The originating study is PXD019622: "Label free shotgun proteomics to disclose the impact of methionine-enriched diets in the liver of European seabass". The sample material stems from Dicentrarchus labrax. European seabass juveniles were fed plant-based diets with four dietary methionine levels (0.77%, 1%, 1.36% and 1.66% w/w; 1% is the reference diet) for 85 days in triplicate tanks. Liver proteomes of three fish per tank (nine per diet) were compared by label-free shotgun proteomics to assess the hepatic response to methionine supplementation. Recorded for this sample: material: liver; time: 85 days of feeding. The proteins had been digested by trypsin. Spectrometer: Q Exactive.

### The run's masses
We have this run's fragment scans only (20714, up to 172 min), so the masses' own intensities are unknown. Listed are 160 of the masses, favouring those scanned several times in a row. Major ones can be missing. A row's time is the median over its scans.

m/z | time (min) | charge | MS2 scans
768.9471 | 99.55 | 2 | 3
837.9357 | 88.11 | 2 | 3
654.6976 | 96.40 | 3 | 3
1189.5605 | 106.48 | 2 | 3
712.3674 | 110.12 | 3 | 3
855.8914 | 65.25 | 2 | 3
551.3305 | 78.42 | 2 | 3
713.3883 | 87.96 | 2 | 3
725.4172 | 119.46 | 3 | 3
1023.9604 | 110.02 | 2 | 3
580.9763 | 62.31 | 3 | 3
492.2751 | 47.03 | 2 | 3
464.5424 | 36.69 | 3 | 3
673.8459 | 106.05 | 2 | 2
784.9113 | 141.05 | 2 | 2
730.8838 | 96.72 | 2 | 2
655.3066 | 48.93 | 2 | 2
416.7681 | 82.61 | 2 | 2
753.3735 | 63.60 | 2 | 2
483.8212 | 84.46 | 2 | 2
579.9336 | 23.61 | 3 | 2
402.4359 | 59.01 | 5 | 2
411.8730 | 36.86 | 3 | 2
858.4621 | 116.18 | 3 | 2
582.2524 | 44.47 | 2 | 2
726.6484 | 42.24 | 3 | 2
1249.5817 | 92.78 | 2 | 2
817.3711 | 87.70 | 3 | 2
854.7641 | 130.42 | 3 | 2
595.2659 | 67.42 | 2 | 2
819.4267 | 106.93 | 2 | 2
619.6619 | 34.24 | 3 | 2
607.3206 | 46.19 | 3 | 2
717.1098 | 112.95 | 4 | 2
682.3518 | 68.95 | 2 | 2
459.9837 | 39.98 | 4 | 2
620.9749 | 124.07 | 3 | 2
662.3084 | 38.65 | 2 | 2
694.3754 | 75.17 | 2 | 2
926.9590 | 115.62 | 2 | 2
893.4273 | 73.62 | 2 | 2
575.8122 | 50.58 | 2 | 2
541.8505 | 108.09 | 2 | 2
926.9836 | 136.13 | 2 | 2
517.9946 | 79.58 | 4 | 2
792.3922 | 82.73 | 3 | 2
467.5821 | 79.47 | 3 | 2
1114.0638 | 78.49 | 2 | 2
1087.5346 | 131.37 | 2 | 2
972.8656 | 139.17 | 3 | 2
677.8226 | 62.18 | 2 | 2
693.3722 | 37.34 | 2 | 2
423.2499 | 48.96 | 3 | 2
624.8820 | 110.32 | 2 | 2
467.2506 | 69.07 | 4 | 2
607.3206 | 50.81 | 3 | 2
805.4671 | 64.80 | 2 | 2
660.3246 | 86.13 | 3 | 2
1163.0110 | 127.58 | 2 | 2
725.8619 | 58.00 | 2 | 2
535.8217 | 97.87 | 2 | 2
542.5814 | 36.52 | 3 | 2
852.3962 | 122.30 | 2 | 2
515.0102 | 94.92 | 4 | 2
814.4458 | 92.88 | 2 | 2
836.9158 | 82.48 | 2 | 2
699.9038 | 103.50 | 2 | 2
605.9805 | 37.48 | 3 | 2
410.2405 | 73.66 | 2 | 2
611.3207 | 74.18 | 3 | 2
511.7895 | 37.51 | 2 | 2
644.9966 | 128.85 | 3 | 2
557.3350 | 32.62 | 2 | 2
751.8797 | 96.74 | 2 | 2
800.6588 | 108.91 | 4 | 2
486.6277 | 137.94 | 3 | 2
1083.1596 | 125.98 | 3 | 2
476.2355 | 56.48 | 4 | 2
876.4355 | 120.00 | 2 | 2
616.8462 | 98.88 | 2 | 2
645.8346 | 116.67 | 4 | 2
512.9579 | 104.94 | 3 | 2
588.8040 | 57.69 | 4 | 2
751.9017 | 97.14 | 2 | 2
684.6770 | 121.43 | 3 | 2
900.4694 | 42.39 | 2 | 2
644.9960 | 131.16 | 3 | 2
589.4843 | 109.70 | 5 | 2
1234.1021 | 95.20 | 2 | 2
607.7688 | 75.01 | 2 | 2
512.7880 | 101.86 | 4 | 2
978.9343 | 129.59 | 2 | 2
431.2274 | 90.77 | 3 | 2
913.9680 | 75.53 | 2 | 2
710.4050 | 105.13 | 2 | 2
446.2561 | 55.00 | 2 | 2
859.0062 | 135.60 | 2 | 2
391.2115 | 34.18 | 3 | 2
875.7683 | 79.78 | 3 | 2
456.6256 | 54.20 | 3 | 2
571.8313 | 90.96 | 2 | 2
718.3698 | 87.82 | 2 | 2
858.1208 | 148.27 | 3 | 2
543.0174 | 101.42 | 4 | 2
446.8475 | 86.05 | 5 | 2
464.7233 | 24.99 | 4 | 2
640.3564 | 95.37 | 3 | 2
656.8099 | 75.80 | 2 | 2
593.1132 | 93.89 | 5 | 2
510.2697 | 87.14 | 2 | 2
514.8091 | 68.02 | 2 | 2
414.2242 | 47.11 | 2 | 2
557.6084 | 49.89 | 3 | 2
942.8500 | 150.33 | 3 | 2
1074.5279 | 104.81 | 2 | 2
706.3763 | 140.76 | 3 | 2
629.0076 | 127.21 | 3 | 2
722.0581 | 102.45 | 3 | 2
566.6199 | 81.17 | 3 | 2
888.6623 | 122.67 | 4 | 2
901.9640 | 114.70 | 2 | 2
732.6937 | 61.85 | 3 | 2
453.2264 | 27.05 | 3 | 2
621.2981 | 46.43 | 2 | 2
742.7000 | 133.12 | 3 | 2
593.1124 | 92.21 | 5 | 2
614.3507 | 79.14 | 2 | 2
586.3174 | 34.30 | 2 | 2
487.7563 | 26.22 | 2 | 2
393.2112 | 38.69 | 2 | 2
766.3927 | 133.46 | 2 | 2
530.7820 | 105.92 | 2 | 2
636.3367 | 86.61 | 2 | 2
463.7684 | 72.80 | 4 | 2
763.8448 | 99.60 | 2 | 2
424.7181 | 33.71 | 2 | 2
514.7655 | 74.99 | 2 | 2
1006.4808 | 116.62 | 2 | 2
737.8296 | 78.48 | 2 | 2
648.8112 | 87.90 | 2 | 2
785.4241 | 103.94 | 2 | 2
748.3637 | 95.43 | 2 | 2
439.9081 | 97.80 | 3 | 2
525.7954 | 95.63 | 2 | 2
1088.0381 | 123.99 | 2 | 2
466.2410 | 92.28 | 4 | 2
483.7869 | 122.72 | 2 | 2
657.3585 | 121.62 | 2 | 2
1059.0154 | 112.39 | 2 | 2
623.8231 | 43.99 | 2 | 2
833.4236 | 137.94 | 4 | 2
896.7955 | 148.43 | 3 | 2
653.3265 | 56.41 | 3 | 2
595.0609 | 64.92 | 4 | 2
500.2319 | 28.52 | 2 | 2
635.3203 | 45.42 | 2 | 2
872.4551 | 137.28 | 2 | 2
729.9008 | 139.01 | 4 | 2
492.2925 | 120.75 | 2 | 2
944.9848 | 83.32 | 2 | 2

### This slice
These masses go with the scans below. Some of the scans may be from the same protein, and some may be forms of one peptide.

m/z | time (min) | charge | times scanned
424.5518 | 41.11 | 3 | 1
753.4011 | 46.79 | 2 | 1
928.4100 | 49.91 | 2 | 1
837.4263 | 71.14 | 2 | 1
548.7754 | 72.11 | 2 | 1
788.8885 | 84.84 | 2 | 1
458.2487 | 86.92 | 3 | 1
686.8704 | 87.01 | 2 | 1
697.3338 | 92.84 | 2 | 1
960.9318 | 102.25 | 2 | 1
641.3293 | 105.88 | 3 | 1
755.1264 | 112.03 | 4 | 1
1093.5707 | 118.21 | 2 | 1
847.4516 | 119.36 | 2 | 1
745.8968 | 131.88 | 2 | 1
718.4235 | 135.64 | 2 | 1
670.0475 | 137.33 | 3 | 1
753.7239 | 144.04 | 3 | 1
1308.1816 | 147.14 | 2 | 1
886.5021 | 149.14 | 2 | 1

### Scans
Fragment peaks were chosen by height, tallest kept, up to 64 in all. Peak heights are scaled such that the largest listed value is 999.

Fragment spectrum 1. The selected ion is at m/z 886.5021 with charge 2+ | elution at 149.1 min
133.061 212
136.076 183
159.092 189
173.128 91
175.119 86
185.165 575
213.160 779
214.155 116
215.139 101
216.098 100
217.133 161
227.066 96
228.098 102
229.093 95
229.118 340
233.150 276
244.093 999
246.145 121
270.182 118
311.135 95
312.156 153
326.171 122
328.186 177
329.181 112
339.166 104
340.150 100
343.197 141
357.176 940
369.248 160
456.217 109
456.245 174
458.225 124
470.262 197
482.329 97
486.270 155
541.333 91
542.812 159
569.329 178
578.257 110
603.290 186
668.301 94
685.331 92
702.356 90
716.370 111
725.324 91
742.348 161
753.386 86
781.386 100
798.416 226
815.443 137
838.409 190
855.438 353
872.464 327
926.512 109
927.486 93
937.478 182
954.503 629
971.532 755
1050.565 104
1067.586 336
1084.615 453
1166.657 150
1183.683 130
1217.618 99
Call: VIFNNNLGVIVIDQLT
How sure: 99%
Matched peaks:
133.061 212 ?
136.076 183 ?
159.092 189 ?
173.128 91 ?
175.119 86 ?
185.165 575 a2
213.160 779 b2
214.155 116 ?
215.139 101 y2-H2O
216.098 100 DQ-CO internal
217.133 161 ?
227.066 96 ?
228.098 102 ?
229.093 95 NN internal
229.118 340 ID internal
233.150 276 y2
244.093 999 DQ internal
246.145 121 ?
270.182 118 LGV internal
311.135 95 ?
312.156 153 ?
326.171 122 ?
328.186 177 VID internal
329.181 112 ?
339.166 104 ?
340.150 100 ?
343.197 141 y3-H2O
357.176 940 IDQ internal
369.248 160 GVIV internal
456.217 109 NNNL internal
456.245 174 VIDQ internal
458.225 124 y4-H2O
470.262 197 IDQL internal
482.329 97 ?
486.270 155 ?
541.333 91 ?
542.812 159 ?
569.329 178 ?
578.257 110 ?
603.290 186 ?
668.301 94 ?
685.331 92 b6-NH3
702.356 90 b6
716.370 111 ?
725.324 91 ?
742.348 161 ?
753.386 86 ?
781.386 100 ?
798.416 226 b7-NH3
815.443 137 b7
838.409 190 ?
855.438 353 b8-NH3
872.464 327 b8
926.512 109 ?
927.486 93 ?
937.478 182 ?
954.503 629 b9-NH3
971.532 755 b9
1050.565 104 ?
1067.586 336 b10-NH3
1084.615 453 b10
1166.657 150 b11-NH3
1183.683 130 b11
1217.618 99 ?

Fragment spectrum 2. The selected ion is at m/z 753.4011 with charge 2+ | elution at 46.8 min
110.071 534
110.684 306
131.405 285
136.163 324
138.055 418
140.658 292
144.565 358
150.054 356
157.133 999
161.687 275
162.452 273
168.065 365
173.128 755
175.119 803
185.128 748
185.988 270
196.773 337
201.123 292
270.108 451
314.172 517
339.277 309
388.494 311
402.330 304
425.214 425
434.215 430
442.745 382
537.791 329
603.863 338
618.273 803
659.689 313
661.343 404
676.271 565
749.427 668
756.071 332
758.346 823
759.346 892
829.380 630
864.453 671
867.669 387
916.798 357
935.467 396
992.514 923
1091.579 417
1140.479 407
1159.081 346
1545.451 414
Call: ALETVQDKEAVFR
How sure: 99%
Matched peaks:
110.071 534 ?
110.684 306 ?
131.405 285 ?
136.163 324 ?
138.055 418 ?
140.658 292 ?
144.565 358 ?
150.054 356 ?
157.133 999 a2
161.687 275 ?
162.452 273 ?
168.065 365 ?
173.128 755 ?
175.119 803 y1
185.128 748 b2
185.988 270 ?
196.773 337 ?
201.123 292 ?
270.108 451 ?
314.172 517 b3
339.277 309 ?
388.494 311 ?
402.330 304 ?
425.214 425 ?
434.215 430 ?
442.745 382 ?
537.791 329 y9-NH3++
603.863 338 ?
618.273 803 ?
659.689 313 ?
661.343 404 y11++
676.271 565 ?
749.427 668 y6
756.071 332 ?
758.346 823 ?
759.346 892 ?
829.380 630 ?
864.453 671 y7
867.669 387 ?
916.798 357 ?
935.467 396 ?
992.514 923 y8
1091.579 417 y9
1140.479 407 ?
1159.081 346 ?
1545.451 414 ?

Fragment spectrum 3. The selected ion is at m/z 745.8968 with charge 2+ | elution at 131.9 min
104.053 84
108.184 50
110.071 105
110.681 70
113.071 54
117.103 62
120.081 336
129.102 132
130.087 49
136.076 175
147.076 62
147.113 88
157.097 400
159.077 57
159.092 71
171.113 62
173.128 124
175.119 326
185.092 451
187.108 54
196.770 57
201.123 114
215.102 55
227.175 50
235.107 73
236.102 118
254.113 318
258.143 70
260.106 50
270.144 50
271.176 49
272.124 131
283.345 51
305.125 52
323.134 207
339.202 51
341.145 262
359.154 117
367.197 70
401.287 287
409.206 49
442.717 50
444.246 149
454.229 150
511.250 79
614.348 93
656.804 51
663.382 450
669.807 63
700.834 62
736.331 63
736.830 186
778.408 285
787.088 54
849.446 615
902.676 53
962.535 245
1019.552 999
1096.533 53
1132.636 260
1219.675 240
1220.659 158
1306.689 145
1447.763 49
Call: SPSSLGLADFDLLR
How sure: 99%
Matched peaks:
104.053 84 ?
108.184 50 ?
110.071 105 ?
110.681 70 ?
113.071 54 ?
117.103 62 ?
120.081 336 Imm-F
129.102 132 ?
130.087 49 ?
136.076 175 ?
147.076 62 ?
147.113 88 ?
157.097 400 a2
159.077 57 ?
159.092 71 ?
171.113 62 LG internal
173.128 124 SL-CO internal
175.119 326 y1
185.092 451 b2
187.108 54 ?
196.770 57 ?
201.123 114 SL internal
215.102 55 ?
227.175 50 LL internal
235.107 73 ?
236.102 118 ?
254.113 318 b3-H2O
258.143 70 SLG internal
260.106 50 ?
270.144 50 ?
271.176 49 y2-NH3
272.124 131 b3
283.345 51 ?
305.125 52 ?
323.134 207 ?
339.202 51 ?
341.145 262 b4-H2O
359.154 117 b4
367.197 70 ?
401.287 287 y3
409.206 49 ?
442.717 50 ?
444.246 149 ?
454.229 150 b5-H2O
511.250 79 b6-H2O
614.348 93 ?
656.804 51 ?
663.382 450 y5
669.807 63 ?
700.834 62 ?
736.331 63 ?
736.830 186 ?
778.408 285 y6
787.088 54 ?
849.446 615 y7
902.676 53 ?
962.535 245 y8
1019.552 999 y9
1096.533 53 ?
1132.636 260 y10
1219.675 240 y11
1220.659 158 ?
1306.689 145 y12
1447.763 49 ?

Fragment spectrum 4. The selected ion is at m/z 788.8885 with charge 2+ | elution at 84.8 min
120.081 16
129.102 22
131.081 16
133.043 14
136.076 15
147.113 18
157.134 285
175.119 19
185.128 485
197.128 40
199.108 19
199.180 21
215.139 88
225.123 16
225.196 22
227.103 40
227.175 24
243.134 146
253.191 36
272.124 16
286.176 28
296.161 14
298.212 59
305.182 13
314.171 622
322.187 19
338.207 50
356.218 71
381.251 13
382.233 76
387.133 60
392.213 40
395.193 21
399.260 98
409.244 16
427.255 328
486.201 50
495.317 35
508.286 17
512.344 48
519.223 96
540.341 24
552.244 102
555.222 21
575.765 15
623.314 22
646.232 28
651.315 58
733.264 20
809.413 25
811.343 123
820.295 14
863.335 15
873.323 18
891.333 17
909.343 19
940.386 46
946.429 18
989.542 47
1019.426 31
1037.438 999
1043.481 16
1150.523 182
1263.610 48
Call: ALEILPEC(cam)VC(cam)SSAK
How sure: 99%
Matched peaks:
120.081 16 ?
129.102 22 y1-H2O
131.081 16 ?
133.043 14 Imm-C(cam)
136.076 15 ?
147.113 18 y1
157.134 285 a2
175.119 19 ?
185.128 485 b2
197.128 40 ?
199.108 19 PE-CO internal
199.180 21 IL-CO internal
215.139 88 LE-CO internal
225.123 16 LE-H2O internal
225.196 22 ?
227.103 40 PE internal
227.175 24 IL internal
243.134 146 LE internal
253.191 36 ?
272.124 16 ?
286.176 28 a3
296.161 14 b3-H2O
298.212 59 ?
305.182 13 y3
314.171 622 b3
322.187 19 ?
338.207 50 LEI-H2O internal
356.218 71 LEI internal
381.251 13 ?
382.233 76 ?
387.133 60 PEC(cam) internal
392.213 40 y4
395.193 21 ?
399.260 98 a4
409.244 16 b4-H2O
427.255 328 b4
486.201 50 PEC(cam)V internal
495.317 35 ?
508.286 17 ?
512.344 48 a5
519.223 96 y9++
540.341 24 b5
552.244 102 y5
555.222 21 ?
575.765 15 y10++
623.314 22 ?
646.232 28 PEC(cam)VC(cam) internal
651.315 58 y6
733.264 20 PEC(cam)VC(cam)S internal
809.413 25 ?
811.343 123 y7
820.295 14 ?
863.335 15 ?
873.323 18 ?
891.333 17 ?
909.343 19 ?
940.386 46 y8
946.429 18 ?
989.542 47 ?
1019.426 31 y9-H2O
1037.438 999 y9
1043.481 16 ?
1150.523 182 y10
1263.610 48 y11

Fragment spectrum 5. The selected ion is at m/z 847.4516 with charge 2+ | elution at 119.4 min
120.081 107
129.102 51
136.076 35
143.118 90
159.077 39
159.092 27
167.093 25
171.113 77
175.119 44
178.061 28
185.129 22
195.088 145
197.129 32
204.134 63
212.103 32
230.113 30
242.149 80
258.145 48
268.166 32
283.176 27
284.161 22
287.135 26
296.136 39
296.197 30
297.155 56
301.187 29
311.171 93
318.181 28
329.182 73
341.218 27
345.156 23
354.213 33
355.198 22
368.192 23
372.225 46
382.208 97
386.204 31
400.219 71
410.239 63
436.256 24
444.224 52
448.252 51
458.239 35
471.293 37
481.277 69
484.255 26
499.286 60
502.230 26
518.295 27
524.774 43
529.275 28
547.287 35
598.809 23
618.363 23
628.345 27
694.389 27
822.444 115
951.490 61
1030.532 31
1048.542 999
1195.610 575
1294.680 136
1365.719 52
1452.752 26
Call: GLASAVFPEGAFVSVSR
How sure: 99%
Matched peaks:
120.081 107 Imm-F
129.102 51 ?
136.076 35 ?
143.118 90 a2
159.077 39 AS internal
159.092 27 ?
167.093 25 ?
171.113 77 b2
175.119 44 y1
178.061 28 ?
185.129 22 LA internal
195.088 145 ?
197.129 32 ?
204.134 63 ?
212.103 32 ASA-H2O internal
230.113 30 ASA internal
242.149 80 b3
258.145 48 SAV internal
268.166 32 ?
283.176 27 ?
284.161 22 ?
287.135 26 ?
296.136 39 ?
296.197 30 ?
297.155 56 ?
301.187 29 a4
311.171 93 b4-H2O
318.181 28 AVF internal
329.182 73 b4
341.218 27 ?
345.156 23 ?
354.213 33 ?
355.198 22 ?
368.192 23 ?
372.225 46 a5
382.208 97 b5-H2O
386.204 31 ?
400.219 71 b5
410.239 63 ?
436.256 24 ?
444.224 52 ?
448.252 51 y4
458.239 35 ?
471.293 37 a6
481.277 69 b6-H2O
484.255 26 ?
499.286 60 b6
502.230 26 PEGAF internal
518.295 27 ?
524.774 43 y10++
529.275 28 ?
547.287 35 ?
598.809 23 ?
618.363 23 ?
628.345 27 b7-H2O
694.389 27 y6
822.444 115 y8
951.490 61 y9
1030.532 31 y10-H2O
1048.542 999 y10
1195.610 575 y11
1294.680 136 y12
1365.719 52 y13
1452.752 26 y14

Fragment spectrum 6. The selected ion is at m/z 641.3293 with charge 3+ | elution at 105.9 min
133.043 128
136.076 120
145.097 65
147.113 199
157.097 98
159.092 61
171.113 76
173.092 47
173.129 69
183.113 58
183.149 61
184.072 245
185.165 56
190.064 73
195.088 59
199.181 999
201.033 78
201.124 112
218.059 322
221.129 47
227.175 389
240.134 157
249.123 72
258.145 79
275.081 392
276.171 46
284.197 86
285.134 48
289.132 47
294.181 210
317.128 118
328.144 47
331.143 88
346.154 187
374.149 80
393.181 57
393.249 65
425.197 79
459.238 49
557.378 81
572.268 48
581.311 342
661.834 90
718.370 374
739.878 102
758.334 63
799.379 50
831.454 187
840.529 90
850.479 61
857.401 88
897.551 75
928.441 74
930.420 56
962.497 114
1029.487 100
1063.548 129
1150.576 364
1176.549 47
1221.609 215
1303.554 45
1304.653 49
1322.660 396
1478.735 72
Call: ILGC(cam)GVTASTMLHGMVFK
How sure: 99%
Matched peaks:
133.043 128 Imm-C(cam)
136.076 120 ?
145.097 65 TA-CO internal
147.113 199 y1
157.097 98 GV internal
159.092 61 ?
171.113 76 LG internal
173.092 47 TA internal
173.129 69 VT-CO internal
183.113 58 VT-H2O internal
183.149 61 ?
184.072 245 ?
185.165 56 ?
190.064 73 GC(cam)-CO internal
195.088 59 HG internal
199.181 999 a2
201.033 78 ?
201.124 112 VT internal
218.059 322 GC(cam) internal
221.129 47 ?
227.175 389 b2
240.134 157 GVT-H2O internal
249.123 72 ?
258.145 79 GVT internal
275.081 392 GC(cam)G internal
276.171 46 y2-H2O
284.197 86 b3
285.134 48 ?
289.132 47 ?
294.181 210 y2
317.128 118 C(cam)GV internal
328.144 47 ?
331.143 88 LGC(cam) internal
346.154 187 ?
374.149 80 GC(cam)GV internal
393.181 57 ?
393.249 65 y3
425.197 79 HGMV internal
459.238 49 ?
557.378 81 ?
572.268 48 ?
581.311 342 y5
661.834 90 y12++
718.370 374 y6
739.878 102 y14++
758.334 63 ?
799.379 50 ?
831.454 187 y7
840.529 90 ?
850.479 61 ?
857.401 88 ?
897.551 75 ?
928.441 74 ?
930.420 56 ?
962.497 114 y8
1029.487 100 ?
1063.548 129 y9
1150.576 364 y10
1176.549 47 ?
1221.609 215 y11
1303.554 45 ?
1304.653 49 y12-H2O
1322.660 396 y12
1478.735 72 ?

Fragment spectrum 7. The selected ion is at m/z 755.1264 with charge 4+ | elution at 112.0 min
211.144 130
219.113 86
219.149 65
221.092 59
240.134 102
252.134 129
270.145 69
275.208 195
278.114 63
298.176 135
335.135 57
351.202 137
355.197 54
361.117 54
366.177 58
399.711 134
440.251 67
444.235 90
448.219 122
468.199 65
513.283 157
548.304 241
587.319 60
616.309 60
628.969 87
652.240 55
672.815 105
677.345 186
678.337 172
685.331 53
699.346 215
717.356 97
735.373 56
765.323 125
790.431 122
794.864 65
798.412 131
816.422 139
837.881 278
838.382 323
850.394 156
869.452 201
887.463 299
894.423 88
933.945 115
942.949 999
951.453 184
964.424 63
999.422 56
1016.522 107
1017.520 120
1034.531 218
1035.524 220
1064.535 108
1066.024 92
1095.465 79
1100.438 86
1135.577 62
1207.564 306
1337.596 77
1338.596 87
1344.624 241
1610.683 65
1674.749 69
Call: no reliable match

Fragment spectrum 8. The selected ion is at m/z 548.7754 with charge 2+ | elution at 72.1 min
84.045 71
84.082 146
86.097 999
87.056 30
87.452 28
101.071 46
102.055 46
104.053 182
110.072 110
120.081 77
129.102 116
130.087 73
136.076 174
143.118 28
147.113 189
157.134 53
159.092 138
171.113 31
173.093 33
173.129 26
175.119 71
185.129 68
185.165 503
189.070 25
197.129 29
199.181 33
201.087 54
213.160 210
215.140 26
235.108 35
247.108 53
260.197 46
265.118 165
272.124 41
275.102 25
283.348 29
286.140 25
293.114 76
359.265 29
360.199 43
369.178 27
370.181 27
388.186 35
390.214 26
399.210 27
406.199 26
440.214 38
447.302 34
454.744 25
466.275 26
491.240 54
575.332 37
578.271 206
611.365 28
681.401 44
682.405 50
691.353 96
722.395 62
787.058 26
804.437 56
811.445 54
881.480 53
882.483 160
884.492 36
Call: EYLLSMANR
How sure: 99%
Matched peaks:
84.045 71 Imm-E-H2O
84.082 146 ?
86.097 999 Imm-L/I
87.056 30 Imm-N
87.452 28 ?
101.071 46 ?
102.055 46 a1
104.053 182 Imm-M
110.072 110 ?
120.081 77 ?
129.102 116 ?
130.087 73 ?
136.076 174 Imm-Y
143.118 28 ?
147.113 189 ?
157.134 53 ?
159.092 138 ?
171.113 31 ?
173.093 33 ?
173.129 26 ?
175.119 71 y1
185.129 68 ?
185.165 503 ?
189.070 25 ?
197.129 29 ?
199.181 33 ?
201.087 54 ?
213.160 210 ?
215.140 26 ?
235.108 35 ?
247.108 53 ?
260.197 46 ?
265.118 165 a2
272.124 41 ?
275.102 25 b2-H2O
283.348 29 ?
286.140 25 ?
293.114 76 b2
359.265 29 ?
360.199 43 y3
369.178 27 ?
370.181 27 ?
388.186 35 b3-H2O
390.214 26 ?
399.210 27 ?
406.199 26 b3
440.214 38 ?
447.302 34 ?
454.744 25 ?
466.275 26 ?
491.240 54 y4
575.332 37 ?
578.271 206 y5
611.365 28 ?
681.401 44 ?
682.405 50 ?
691.353 96 y6
722.395 62 ?
787.058 26 ?
804.437 56 y7
811.445 54 ?
881.480 53 ?
882.483 160 ?
884.492 36 ?

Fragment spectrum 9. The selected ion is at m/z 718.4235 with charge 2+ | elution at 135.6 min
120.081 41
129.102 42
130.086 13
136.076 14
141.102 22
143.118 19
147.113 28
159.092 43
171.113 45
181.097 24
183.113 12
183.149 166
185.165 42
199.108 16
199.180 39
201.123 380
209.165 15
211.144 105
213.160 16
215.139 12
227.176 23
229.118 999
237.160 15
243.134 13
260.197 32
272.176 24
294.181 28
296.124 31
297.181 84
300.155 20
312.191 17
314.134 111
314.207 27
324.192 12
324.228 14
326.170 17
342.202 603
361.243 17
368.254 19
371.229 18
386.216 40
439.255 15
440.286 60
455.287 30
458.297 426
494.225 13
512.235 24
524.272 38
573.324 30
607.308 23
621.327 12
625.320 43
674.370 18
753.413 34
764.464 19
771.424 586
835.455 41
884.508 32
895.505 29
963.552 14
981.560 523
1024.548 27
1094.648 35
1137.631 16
Call: DLLLPIPTDPTLK
How sure: 99%
Matched peaks:
120.081 41 ?
129.102 42 y1-H2O
130.086 13 y1-NH3
136.076 14 ?
141.102 22 ?
143.118 19 ?
147.113 28 y1
159.092 43 ?
171.113 45 PT-CO internal
181.097 24 PT-H2O internal
183.113 12 ?
183.149 166 LP-CO internal
185.165 42 ?
199.108 16 PT internal
199.180 39 LL-CO internal
201.123 380 a2
209.165 15 ?
211.144 105 LP internal
213.160 16 ?
215.139 12 TL internal
227.176 23 LL internal
229.118 999 b2
237.160 15 ?
243.134 13 ?
260.197 32 y2
272.176 24 ?
294.181 28 IPT-H2O internal
296.124 31 PTD-H2O internal
297.181 84 ?
300.155 20 ?
312.191 17 IPT internal
314.134 111 PTD internal
314.207 27 a3
324.192 12 b3-H2O
324.228 14 LLP internal
326.170 17 ?
342.202 603 b3
361.243 17 y3
368.254 19 ?
371.229 18 ?
386.216 40 y7++
439.255 15 ?
440.286 60 y4-H2O
455.287 30 b4
458.297 426 y4
494.225 13 ?
512.235 24 PTDPT internal
524.272 38 PIPTD internal
573.324 30 y5
607.308 23 ?
621.327 12 PIPTDP internal
625.320 43 PTDPTL internal
674.370 18 y6
753.413 34 y7-H2O
764.464 19 ?
771.424 586 y7
835.455 41 ?
884.508 32 y8
895.505 29 ?
963.552 14 y9-H2O
981.560 523 y9
1024.548 27 ?
1094.648 35 y10
1137.631 16 ?

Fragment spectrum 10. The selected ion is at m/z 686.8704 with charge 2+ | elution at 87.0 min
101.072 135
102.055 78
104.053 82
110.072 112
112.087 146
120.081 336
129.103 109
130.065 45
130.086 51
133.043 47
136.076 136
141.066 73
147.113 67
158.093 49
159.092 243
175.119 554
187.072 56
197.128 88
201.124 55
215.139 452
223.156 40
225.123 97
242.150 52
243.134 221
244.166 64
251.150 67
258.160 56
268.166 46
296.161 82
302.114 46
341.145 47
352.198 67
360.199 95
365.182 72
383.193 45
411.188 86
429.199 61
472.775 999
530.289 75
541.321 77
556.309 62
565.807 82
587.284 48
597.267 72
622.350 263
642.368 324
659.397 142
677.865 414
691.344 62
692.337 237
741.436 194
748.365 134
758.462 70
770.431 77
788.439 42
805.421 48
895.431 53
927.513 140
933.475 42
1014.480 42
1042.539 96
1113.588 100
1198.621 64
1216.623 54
Call: ELADWVTNLRR
How sure: 99%
Matched peaks:
101.072 135 ?
102.055 78 a1
104.053 82 ?
110.072 112 ?
112.087 146 Imm-R-NH3
120.081 336 ?
129.103 109 ?
130.065 45 ?
130.086 51 ?
133.043 47 ?
136.076 136 ?
141.066 73 ?
147.113 67 ?
158.093 49 y1-NH3
159.092 243 Imm-W
175.119 554 y1
187.072 56 AD internal
197.128 88 ?
201.124 55 VT internal
215.139 452 a2
223.156 40 ?
225.123 97 b2-H2O
242.150 52 ?
243.134 221 b2
244.166 64 ?
251.150 67 ?
258.160 56 ?
268.166 46 ?
296.161 82 b3-H2O
302.114 46 DW internal
341.145 47 ?
352.198 67 ?
360.199 95 ?
365.182 72 ?
383.193 45 ?
411.188 86 b4-H2O
429.199 61 b4
472.775 999 y7++
530.289 75 y8++
541.321 77 y4-NH3
556.309 62 ?
565.807 82 y9++
587.284 48 ?
597.267 72 b5-H2O
622.350 263 y10++
642.368 324 y5-NH3
659.397 142 y5
677.865 414 prec-H2O++
691.344 62 ?
692.337 237 ?
741.436 194 y6-NH3
748.365 134 ?
758.462 70 y6
770.431 77 ?
788.439 42 ?
805.421 48 ?
895.431 53 ?
927.513 140 y7-NH3
933.475 42 ?
1014.480 42 ?
1042.539 96 ?
1113.588 100 y9-NH3
1198.621 64 b10
1216.623 54 ?

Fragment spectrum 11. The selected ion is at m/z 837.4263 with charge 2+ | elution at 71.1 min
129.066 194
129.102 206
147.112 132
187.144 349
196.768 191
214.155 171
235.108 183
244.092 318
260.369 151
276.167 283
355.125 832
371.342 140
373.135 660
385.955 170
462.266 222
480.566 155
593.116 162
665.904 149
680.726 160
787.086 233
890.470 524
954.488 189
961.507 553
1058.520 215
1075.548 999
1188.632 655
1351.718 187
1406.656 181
Call: EDQLLNASNNISVTR
How sure: 99%
Matched peaks:
129.066 194 ?
129.102 206 ?
147.112 132 ?
187.144 349 ?
196.768 191 ?
214.155 171 ?
235.108 183 ?
244.092 318 DQ internal
260.369 151 ?
276.167 283 y2
355.125 832 b3-H2O
371.342 140 ?
373.135 660 b3
385.955 170 ?
462.266 222 y4
480.566 155 ?
593.116 162 ?
665.904 149 ?
680.726 160 ?
787.086 233 ?
890.470 524 y8
954.488 189 ?
961.507 553 y9
1058.520 215 y10-NH3
1075.548 999 y10
1188.632 655 y11
1351.718 187 ?
1406.656 181 ?

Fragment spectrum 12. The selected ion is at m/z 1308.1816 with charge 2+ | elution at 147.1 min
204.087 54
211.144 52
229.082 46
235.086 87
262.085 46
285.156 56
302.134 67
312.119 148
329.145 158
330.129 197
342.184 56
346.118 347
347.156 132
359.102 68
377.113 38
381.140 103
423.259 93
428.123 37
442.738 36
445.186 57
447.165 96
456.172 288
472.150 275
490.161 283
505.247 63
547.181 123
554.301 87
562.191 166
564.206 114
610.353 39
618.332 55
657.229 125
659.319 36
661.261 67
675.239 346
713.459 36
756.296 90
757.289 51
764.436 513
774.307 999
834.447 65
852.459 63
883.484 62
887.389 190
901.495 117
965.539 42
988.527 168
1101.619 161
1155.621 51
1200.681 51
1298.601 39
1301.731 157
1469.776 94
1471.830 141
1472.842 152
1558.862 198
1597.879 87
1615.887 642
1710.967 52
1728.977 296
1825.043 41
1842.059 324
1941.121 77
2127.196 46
Call: (ac)-ADTC(cam)GQVLLGSGLTVLSHPLMYIK
How sure: 99%
Matched peaks:
204.087 54 ?
211.144 52 PL internal
229.082 46 b2
235.086 87 ?
262.085 46 TC(cam) internal
285.156 56 GQV internal
302.134 67 a3
312.119 148 b3-H2O
329.145 158 ?
330.129 197 b3
342.184 56 PLM internal
346.118 347 C(cam)GQ internal
347.156 132 ?
359.102 68 DTC(cam)-H2O internal
377.113 38 DTC(cam) internal
381.140 103 ?
423.259 93 y3
428.123 37 ?
442.738 36 ?
445.186 57 C(cam)GQV internal
447.165 96 TC(cam)GQ internal
456.172 288 ?
472.150 275 b4-H2O
490.161 283 b4
505.247 63 PLMY internal
547.181 123 b5
554.301 87 y4
562.191 166 ?
564.206 114 ?
610.353 39 ?
618.332 55 PLMYI internal
657.229 125 b6-H2O
659.319 36 ?
661.261 67 ?
675.239 346 b6
713.459 36 ?
756.296 90 b7-H2O
757.289 51 ?
764.436 513 y6
774.307 999 b7
834.447 65 ?
852.459 63 ?
883.484 62 ?
887.389 190 b8
901.495 117 y7
965.539 42 ?
988.527 168 y8
1101.619 161 y9
1155.621 51 ?
1200.681 51 y10
1298.601 39 ?
1301.731 157 y11
1469.776 94 ?
1471.830 141 y13
1472.842 152 y13 13C
1558.862 198 y14
1597.879 87 y15-H2O
1615.887 642 y15
1710.967 52 y16-H2O
1728.977 296 y16
1825.043 41 ?
1842.059 324 y17
1941.121 77 y18
2127.196 46 ?

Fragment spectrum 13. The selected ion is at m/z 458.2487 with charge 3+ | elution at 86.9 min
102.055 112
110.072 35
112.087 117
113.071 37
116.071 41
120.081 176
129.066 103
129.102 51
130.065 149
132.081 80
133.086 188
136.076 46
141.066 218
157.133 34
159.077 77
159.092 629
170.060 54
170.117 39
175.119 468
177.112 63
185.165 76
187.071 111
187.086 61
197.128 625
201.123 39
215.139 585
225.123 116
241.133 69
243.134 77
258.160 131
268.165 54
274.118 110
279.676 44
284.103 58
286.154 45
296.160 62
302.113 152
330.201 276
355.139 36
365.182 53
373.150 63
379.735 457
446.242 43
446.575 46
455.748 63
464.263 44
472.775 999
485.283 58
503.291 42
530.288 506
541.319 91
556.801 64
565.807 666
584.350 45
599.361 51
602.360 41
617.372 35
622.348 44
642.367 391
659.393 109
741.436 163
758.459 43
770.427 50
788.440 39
The same neutral mass as scan 10, in a different charge state and at about the same time. Shared peaks include scan 10's b2, y1, y5, y6, y7++, y8++, y9++ and y10++.
Call: ELADWVTNLRR
How sure: 99%
Matched peaks:
102.055 112 a1
110.072 35 ?
112.087 117 Imm-R-NH3
113.071 37 ?
116.071 41 ?
120.081 176 ?
129.066 103 ?
129.102 51 ?
130.065 149 ?
132.081 80 ?
133.086 188 ?
136.076 46 ?
141.066 218 ?
157.133 34 ?
159.077 77 AD-CO internal
159.092 629 Imm-W
170.060 54 ?
170.117 39 ?
175.119 468 y1
177.112 63 ?
185.165 76 ?
187.071 111 AD internal
187.086 61 ?
197.128 625 ?
201.123 39 VT internal
215.139 585 a2
225.123 116 b2-H2O
241.133 69 ?
243.134 77 b2
258.160 131 WV-CO internal
268.165 54 ?
274.118 110 DW-CO internal
279.676 44 y4++
284.103 58 ?
286.154 45 WV internal
296.160 62 b3-H2O
302.113 152 DW internal
330.201 276 y5++
355.139 36 ?
365.182 53 ?
373.150 63 ADW internal
379.735 457 y6++
446.242 43 ?
446.575 46 ?
455.748 63 ?
464.263 44 y7-NH3++
472.775 999 y7++
485.283 58 TNLR internal
503.291 42 ?
530.288 506 y8++
541.319 91 y4-NH3
556.801 64 y9-H2O++
565.807 666 y9++
584.350 45 ?
599.361 51 ?
602.360 41 ?
617.372 35 ?
622.348 44 y10++
642.367 391 y5-NH3
659.393 109 y5
741.436 163 y6-NH3
758.459 43 y6
770.427 50 ?
788.440 39 ?

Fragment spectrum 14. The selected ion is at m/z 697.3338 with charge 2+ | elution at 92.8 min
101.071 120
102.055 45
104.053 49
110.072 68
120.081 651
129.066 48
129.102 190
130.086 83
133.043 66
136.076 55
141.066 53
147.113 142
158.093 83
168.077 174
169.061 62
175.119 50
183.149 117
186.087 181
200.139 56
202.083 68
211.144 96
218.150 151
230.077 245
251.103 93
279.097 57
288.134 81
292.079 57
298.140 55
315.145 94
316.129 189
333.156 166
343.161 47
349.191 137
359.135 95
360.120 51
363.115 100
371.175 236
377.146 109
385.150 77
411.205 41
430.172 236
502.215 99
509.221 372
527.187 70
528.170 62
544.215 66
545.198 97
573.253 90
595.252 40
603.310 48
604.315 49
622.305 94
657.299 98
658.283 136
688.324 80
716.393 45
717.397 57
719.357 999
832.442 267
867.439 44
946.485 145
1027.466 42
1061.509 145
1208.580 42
Call: no peptide assigned

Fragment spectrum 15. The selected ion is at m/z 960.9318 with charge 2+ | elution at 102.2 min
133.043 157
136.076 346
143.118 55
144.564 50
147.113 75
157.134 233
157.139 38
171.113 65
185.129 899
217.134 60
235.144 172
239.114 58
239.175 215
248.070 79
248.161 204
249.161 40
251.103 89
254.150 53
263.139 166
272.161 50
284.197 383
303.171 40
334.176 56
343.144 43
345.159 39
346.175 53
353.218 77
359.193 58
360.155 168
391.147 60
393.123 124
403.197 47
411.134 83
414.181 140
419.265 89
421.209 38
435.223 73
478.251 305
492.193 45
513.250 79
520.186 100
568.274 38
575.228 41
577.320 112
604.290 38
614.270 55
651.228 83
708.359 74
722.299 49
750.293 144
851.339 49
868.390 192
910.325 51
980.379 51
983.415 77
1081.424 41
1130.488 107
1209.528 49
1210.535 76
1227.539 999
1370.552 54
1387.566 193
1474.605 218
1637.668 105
Call: IAVYSC(cam)PFDC(cam)MVTETK
How sure: 99%
Matched peaks:
133.043 157 Imm-C(cam)
136.076 346 Imm-Y
143.118 55 AV-CO internal
144.564 50 ?
147.113 75 y1
157.134 233 a2
157.139 38 ?
171.113 65 AV internal
185.129 899 b2
217.134 60 ?
235.144 172 VY-CO internal
239.114 58 ?
239.175 215 ?
248.070 79 SC(cam) internal
248.161 204 y2
249.161 40 ?
251.103 89 YS internal
254.150 53 ?
263.139 166 VY internal
272.161 50 ?
284.197 383 b3
303.171 40 ?
334.176 56 AVY internal
343.144 43 ?
345.159 39 ?
346.175 53 ?
353.218 77 ?
359.193 58 y3-H2O
360.155 168 PFD internal
391.147 60 C(cam)MV internal
393.123 124 YSC(cam)-H2O internal
403.197 47 ?
411.134 83 YSC(cam) internal
414.181 140 ?
419.265 89 ?
421.209 38 AVYS internal
435.223 73 ?
478.251 305 y4
492.193 45 SC(cam)PF internal
513.250 79 ?
520.186 100 C(cam)PFD internal
568.274 38 ?
575.228 41 ?
577.320 112 y5
604.290 38 ?
614.270 55 y10++
651.228 83 PFDC(cam)M internal
708.359 74 y6
722.299 49 ?
750.293 144 PFDC(cam)MV internal
851.339 49 ?
868.390 192 y7
910.325 51 ?
980.379 51 ?
983.415 77 y8
1081.424 41 ?
1130.488 107 y9
1209.528 49 y10-H2O
1210.535 76 ?
1227.539 999 y10
1370.552 54 y11-NH3
1387.566 193 y11
1474.605 218 y12
1637.668 105 y13

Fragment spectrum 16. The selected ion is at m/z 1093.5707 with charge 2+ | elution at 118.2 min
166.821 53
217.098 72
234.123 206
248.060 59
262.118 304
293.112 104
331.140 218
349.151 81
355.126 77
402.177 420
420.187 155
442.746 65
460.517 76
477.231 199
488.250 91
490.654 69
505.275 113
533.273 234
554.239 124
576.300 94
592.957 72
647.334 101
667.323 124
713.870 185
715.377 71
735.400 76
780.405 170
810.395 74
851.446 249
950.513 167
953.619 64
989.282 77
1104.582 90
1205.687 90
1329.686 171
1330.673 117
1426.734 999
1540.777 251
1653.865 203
Call: NFSAIINPPQAC(cam)ILAVGGSEK
How sure: 99%
Matched peaks:
166.821 53 ?
217.098 72 ?
234.123 206 a2
248.060 59 ?
262.118 304 b2
293.112 104 ?
331.140 218 b3-H2O
349.151 81 b3
355.126 77 ?
402.177 420 b4-H2O
420.187 155 b4
442.746 65 ?
460.517 76 ?
477.231 199 y5
488.250 91 ?
490.654 69 ?
505.275 113 a5
533.273 234 b5
554.239 124 PPQAC(cam) internal
576.300 94 y6
592.957 72 ?
647.334 101 y7
667.323 124 PPQAC(cam)I internal
713.870 185 y14++
715.377 71 ?
735.400 76 ?
780.405 170 ?
810.395 74 ?
851.446 249 ?
950.513 167 ?
953.619 64 ?
989.282 77 ?
1104.582 90 y11
1205.687 90 ?
1329.686 171 y13
1330.673 117 ?
1426.734 999 b13
1540.777 251 y15
1653.865 203 y16

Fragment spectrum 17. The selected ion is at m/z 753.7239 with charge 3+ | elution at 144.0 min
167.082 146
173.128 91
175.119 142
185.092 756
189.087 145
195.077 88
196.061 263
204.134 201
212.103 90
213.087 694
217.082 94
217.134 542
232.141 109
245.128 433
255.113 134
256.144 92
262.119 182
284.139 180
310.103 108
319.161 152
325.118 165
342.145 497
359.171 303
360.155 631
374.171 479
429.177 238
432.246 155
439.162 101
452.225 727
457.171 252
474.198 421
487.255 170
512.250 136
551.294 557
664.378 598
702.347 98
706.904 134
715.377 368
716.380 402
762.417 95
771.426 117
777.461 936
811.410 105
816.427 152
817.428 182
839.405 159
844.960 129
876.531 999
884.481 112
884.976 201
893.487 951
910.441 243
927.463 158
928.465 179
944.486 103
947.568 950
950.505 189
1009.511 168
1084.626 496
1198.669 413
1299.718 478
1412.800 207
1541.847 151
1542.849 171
Call: DPFNPFELTNHAVLLVGYGR
How sure: 99%
Matched peaks:
167.082 146 ?
173.128 91 ?
175.119 142 y1
185.092 756 a2
189.087 145 ?
195.077 88 b2-H2O
196.061 263 ?
204.134 201 ?
212.103 90 NP internal
213.087 694 b2
217.082 94 ?
217.134 542 PF-CO internal
232.141 109 y2
245.128 433 PF internal
255.113 134 ?
256.144 92 ?
262.119 182 FN internal
284.139 180 ?
310.103 108 ?
319.161 152 ?
325.118 165 ?
342.145 497 b3-H2O
359.171 303 PFN internal
360.155 631 b3
374.171 479 PFE internal
429.177 238 ?
432.246 155 ?
439.162 101 ?
452.225 727 y4
457.171 252 b4-NH3
474.198 421 b4
487.255 170 PFEL internal
512.250 136 ?
551.294 557 y5
664.378 598 y6
702.347 98 PFELTN internal
706.904 134 y13++
715.377 368 y19+++
716.380 402 ?
762.417 95 y14-H2O++
771.426 117 y14++
777.461 936 y7
811.410 105 ?
816.427 152 ?
817.428 182 ?
839.405 159 ?
844.960 129 y15++
876.531 999 y8
884.481 112 y16-H2O++
884.976 201 y16-NH3++
893.487 951 y16++
910.441 243 ?
927.463 158 ?
928.465 179 ?
944.486 103 ?
947.568 950 y9
950.505 189 y17++
1009.511 168 ?
1084.626 496 y10
1198.669 413 y11
1299.718 478 y12
1412.800 207 y13
1541.847 151 y14
1542.849 171 y14 13C

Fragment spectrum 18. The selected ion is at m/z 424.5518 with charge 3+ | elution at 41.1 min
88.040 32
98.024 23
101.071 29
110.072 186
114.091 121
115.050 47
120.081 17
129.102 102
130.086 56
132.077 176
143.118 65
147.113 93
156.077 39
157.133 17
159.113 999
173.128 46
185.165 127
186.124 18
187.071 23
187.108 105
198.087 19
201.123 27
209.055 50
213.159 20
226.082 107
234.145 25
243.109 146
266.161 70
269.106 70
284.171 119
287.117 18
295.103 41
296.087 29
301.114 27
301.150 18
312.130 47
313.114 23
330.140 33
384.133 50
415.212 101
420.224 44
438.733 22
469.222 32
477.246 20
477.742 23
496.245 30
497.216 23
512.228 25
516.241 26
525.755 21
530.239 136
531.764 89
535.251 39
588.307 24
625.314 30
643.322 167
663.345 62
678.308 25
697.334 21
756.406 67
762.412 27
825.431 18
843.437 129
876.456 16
Call: SVNQSLLDMHK
How sure: 99%
Matched peaks:
88.040 32 Imm-D
98.024 23 ?
101.071 29 Imm-Q
110.072 186 Imm-H
114.091 121 ?
115.050 47 ?
120.081 17 ?
129.102 102 y1-H2O
130.086 56 y1-NH3
132.077 176 ?
143.118 65 ?
147.113 93 y1
156.077 39 ?
157.133 17 ?
159.113 999 a2
173.128 46 SL-CO internal
185.165 127 ?
186.124 18 ?
187.071 23 ?
187.108 105 b2
198.087 19 ?
201.123 27 SL internal
209.055 50 ?
213.159 20 ?
226.082 107 ?
234.145 25 ?
243.109 146 NQ internal
266.161 70 y2-H2O
269.106 70 MH internal
284.171 119 y2
287.117 18 ?
295.103 41 ?
296.087 29 ?
301.114 27 ?
301.150 18 b3
312.130 47 NQS-H2O internal
313.114 23 ?
330.140 33 NQS internal
384.133 50 DMH internal
415.212 101 y3
420.224 44 ?
438.733 22 ?
469.222 32 ?
477.246 20 y8-H2O++
477.742 23 y8-NH3++
496.245 30 ?
497.216 23 LDMH internal
512.228 25 y4-H2O
516.241 26 b5
525.755 21 ?
530.239 136 y4
531.764 89 ?
535.251 39 ?
588.307 24 ?
625.314 30 y5-H2O
643.322 167 y5
663.345 62 ?
678.308 25 ?
697.334 21 ?
756.406 67 y6
762.412 27 ?
825.431 18 y7-H2O
843.437 129 y7
876.456 16 ?

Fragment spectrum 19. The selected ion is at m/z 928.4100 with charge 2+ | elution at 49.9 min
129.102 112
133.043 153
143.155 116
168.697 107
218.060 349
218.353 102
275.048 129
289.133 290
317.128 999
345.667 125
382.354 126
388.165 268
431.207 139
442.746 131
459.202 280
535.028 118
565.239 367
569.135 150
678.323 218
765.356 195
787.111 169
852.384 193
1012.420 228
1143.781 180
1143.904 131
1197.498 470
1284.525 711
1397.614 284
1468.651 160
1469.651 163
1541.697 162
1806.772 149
Call: C(cam)GVAALSGQC(cam)SSLGGSC(cam)GK
How sure: 99%
Matched peaks:
129.102 112 y1-H2O
133.043 153 a1
143.155 116 ?
168.697 107 ?
218.060 349 b2
218.353 102 ?
275.048 129 ?
289.133 290 a3
317.128 999 b3
345.667 125 ?
382.354 126 ?
388.165 268 b4
431.207 139 a5
442.746 131 ?
459.202 280 b5
535.028 118 ?
565.239 367 y6
569.135 150 ?
678.323 218 y7
765.356 195 y8
787.111 169 ?
852.384 193 y9
1012.420 228 y10
1143.781 180 ?
1143.904 131 ?
1197.498 470 y12
1284.525 711 y13
1397.614 284 y14
1468.651 160 y15
1469.651 163 y15 13C
1541.697 162 ?
1806.772 149 ?

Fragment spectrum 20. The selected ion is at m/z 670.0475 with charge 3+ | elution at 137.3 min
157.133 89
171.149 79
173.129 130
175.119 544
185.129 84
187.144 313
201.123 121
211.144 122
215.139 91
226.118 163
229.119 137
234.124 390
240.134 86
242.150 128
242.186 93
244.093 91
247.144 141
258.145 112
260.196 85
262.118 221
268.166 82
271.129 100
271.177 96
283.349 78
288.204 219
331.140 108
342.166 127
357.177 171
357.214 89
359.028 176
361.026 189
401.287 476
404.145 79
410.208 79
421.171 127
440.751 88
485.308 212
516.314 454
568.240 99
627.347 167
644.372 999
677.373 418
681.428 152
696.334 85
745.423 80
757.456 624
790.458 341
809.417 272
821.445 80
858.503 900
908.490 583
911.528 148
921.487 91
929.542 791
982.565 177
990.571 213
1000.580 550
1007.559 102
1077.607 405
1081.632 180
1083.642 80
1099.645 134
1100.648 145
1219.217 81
Call: no confident match

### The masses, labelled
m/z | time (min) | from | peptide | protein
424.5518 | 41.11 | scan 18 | SVNQSLLDMHK | Ferritin (A0A8C4I394)
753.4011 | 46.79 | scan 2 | ALETVQDKEAVFR | Phospholipase A-2-activating protein (A0A8C4I0E7)
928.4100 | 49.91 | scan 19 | C(cam)GVAALSGQC(cam)SSLGGSC(cam)GK | mfap2
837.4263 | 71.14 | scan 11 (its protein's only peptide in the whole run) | EDQLLNASNNISVTR | rock2a (rests on one peptide)
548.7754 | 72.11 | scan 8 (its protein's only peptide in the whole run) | EYLLSMANR | ppig (rests on one peptide)
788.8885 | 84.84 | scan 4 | ALEILPEC(cam)VC(cam)SSAK | cct8
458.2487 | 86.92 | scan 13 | ELADWVTNLRR | Ferritin (A0A8C4I394)
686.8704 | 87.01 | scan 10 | ELADWVTNLRR | Ferritin (A0A8C4I394)
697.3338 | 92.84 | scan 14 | not assigned | -
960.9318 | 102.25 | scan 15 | IAVYSC(cam)PFDC(cam)MVTETK | cct8
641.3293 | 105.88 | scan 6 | ILGC(cam)GVTASTMLHGMVFK | cct8
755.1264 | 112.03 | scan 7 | not assigned | -
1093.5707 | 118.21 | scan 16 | NFSAIINPPQAC(cam)ILAVGGSEK | dlat
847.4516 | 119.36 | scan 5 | GLASAVFPEGAFVSVSR | Phospholipase A-2-activating protein (A0A8C4I0E7)
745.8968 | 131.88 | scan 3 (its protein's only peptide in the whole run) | SPSSLGLADFDLLR | prkci (rests on one peptide)
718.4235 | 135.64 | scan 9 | DLLLPIPTDPTLK | Acyl-coenzyme A thioesterase 4 (A0A8C4ESF6)
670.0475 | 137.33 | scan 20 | not assigned | -
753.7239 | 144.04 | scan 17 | DPFNPFELTNHAVLLVGYGR | Dipeptidyl peptidase 1 (A0A8C4NQH2)
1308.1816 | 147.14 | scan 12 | (ac)-ADTC(cam)GQVLLGSGLTVLSHPLMYIK | mtch2
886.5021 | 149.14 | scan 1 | VIFNNNLGVIVIDQLT | Histamine N-methyltransferase (A0A8C4HZB9)

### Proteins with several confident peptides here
- Scans 2 and 5: 2 peptides of Phospholipase A-2-activating protein (A0A8C4I0E7). These scans cover residues 22-38 and 736-748 of its 832 residues.
- Scans 4, 6 and 15: 3 peptides of T-complex protein 1 subunit theta (cct8, A0A8C4F819). These scans cover residues 185-198, 253-270 and 285-300 of its 592 residues.
- Scans 10, 13 and 18: 2 peptides of Ferritin (LOC127351862, A0A8C4I394). These scans cover residues 107-117 and 145-155 of its 178 residues.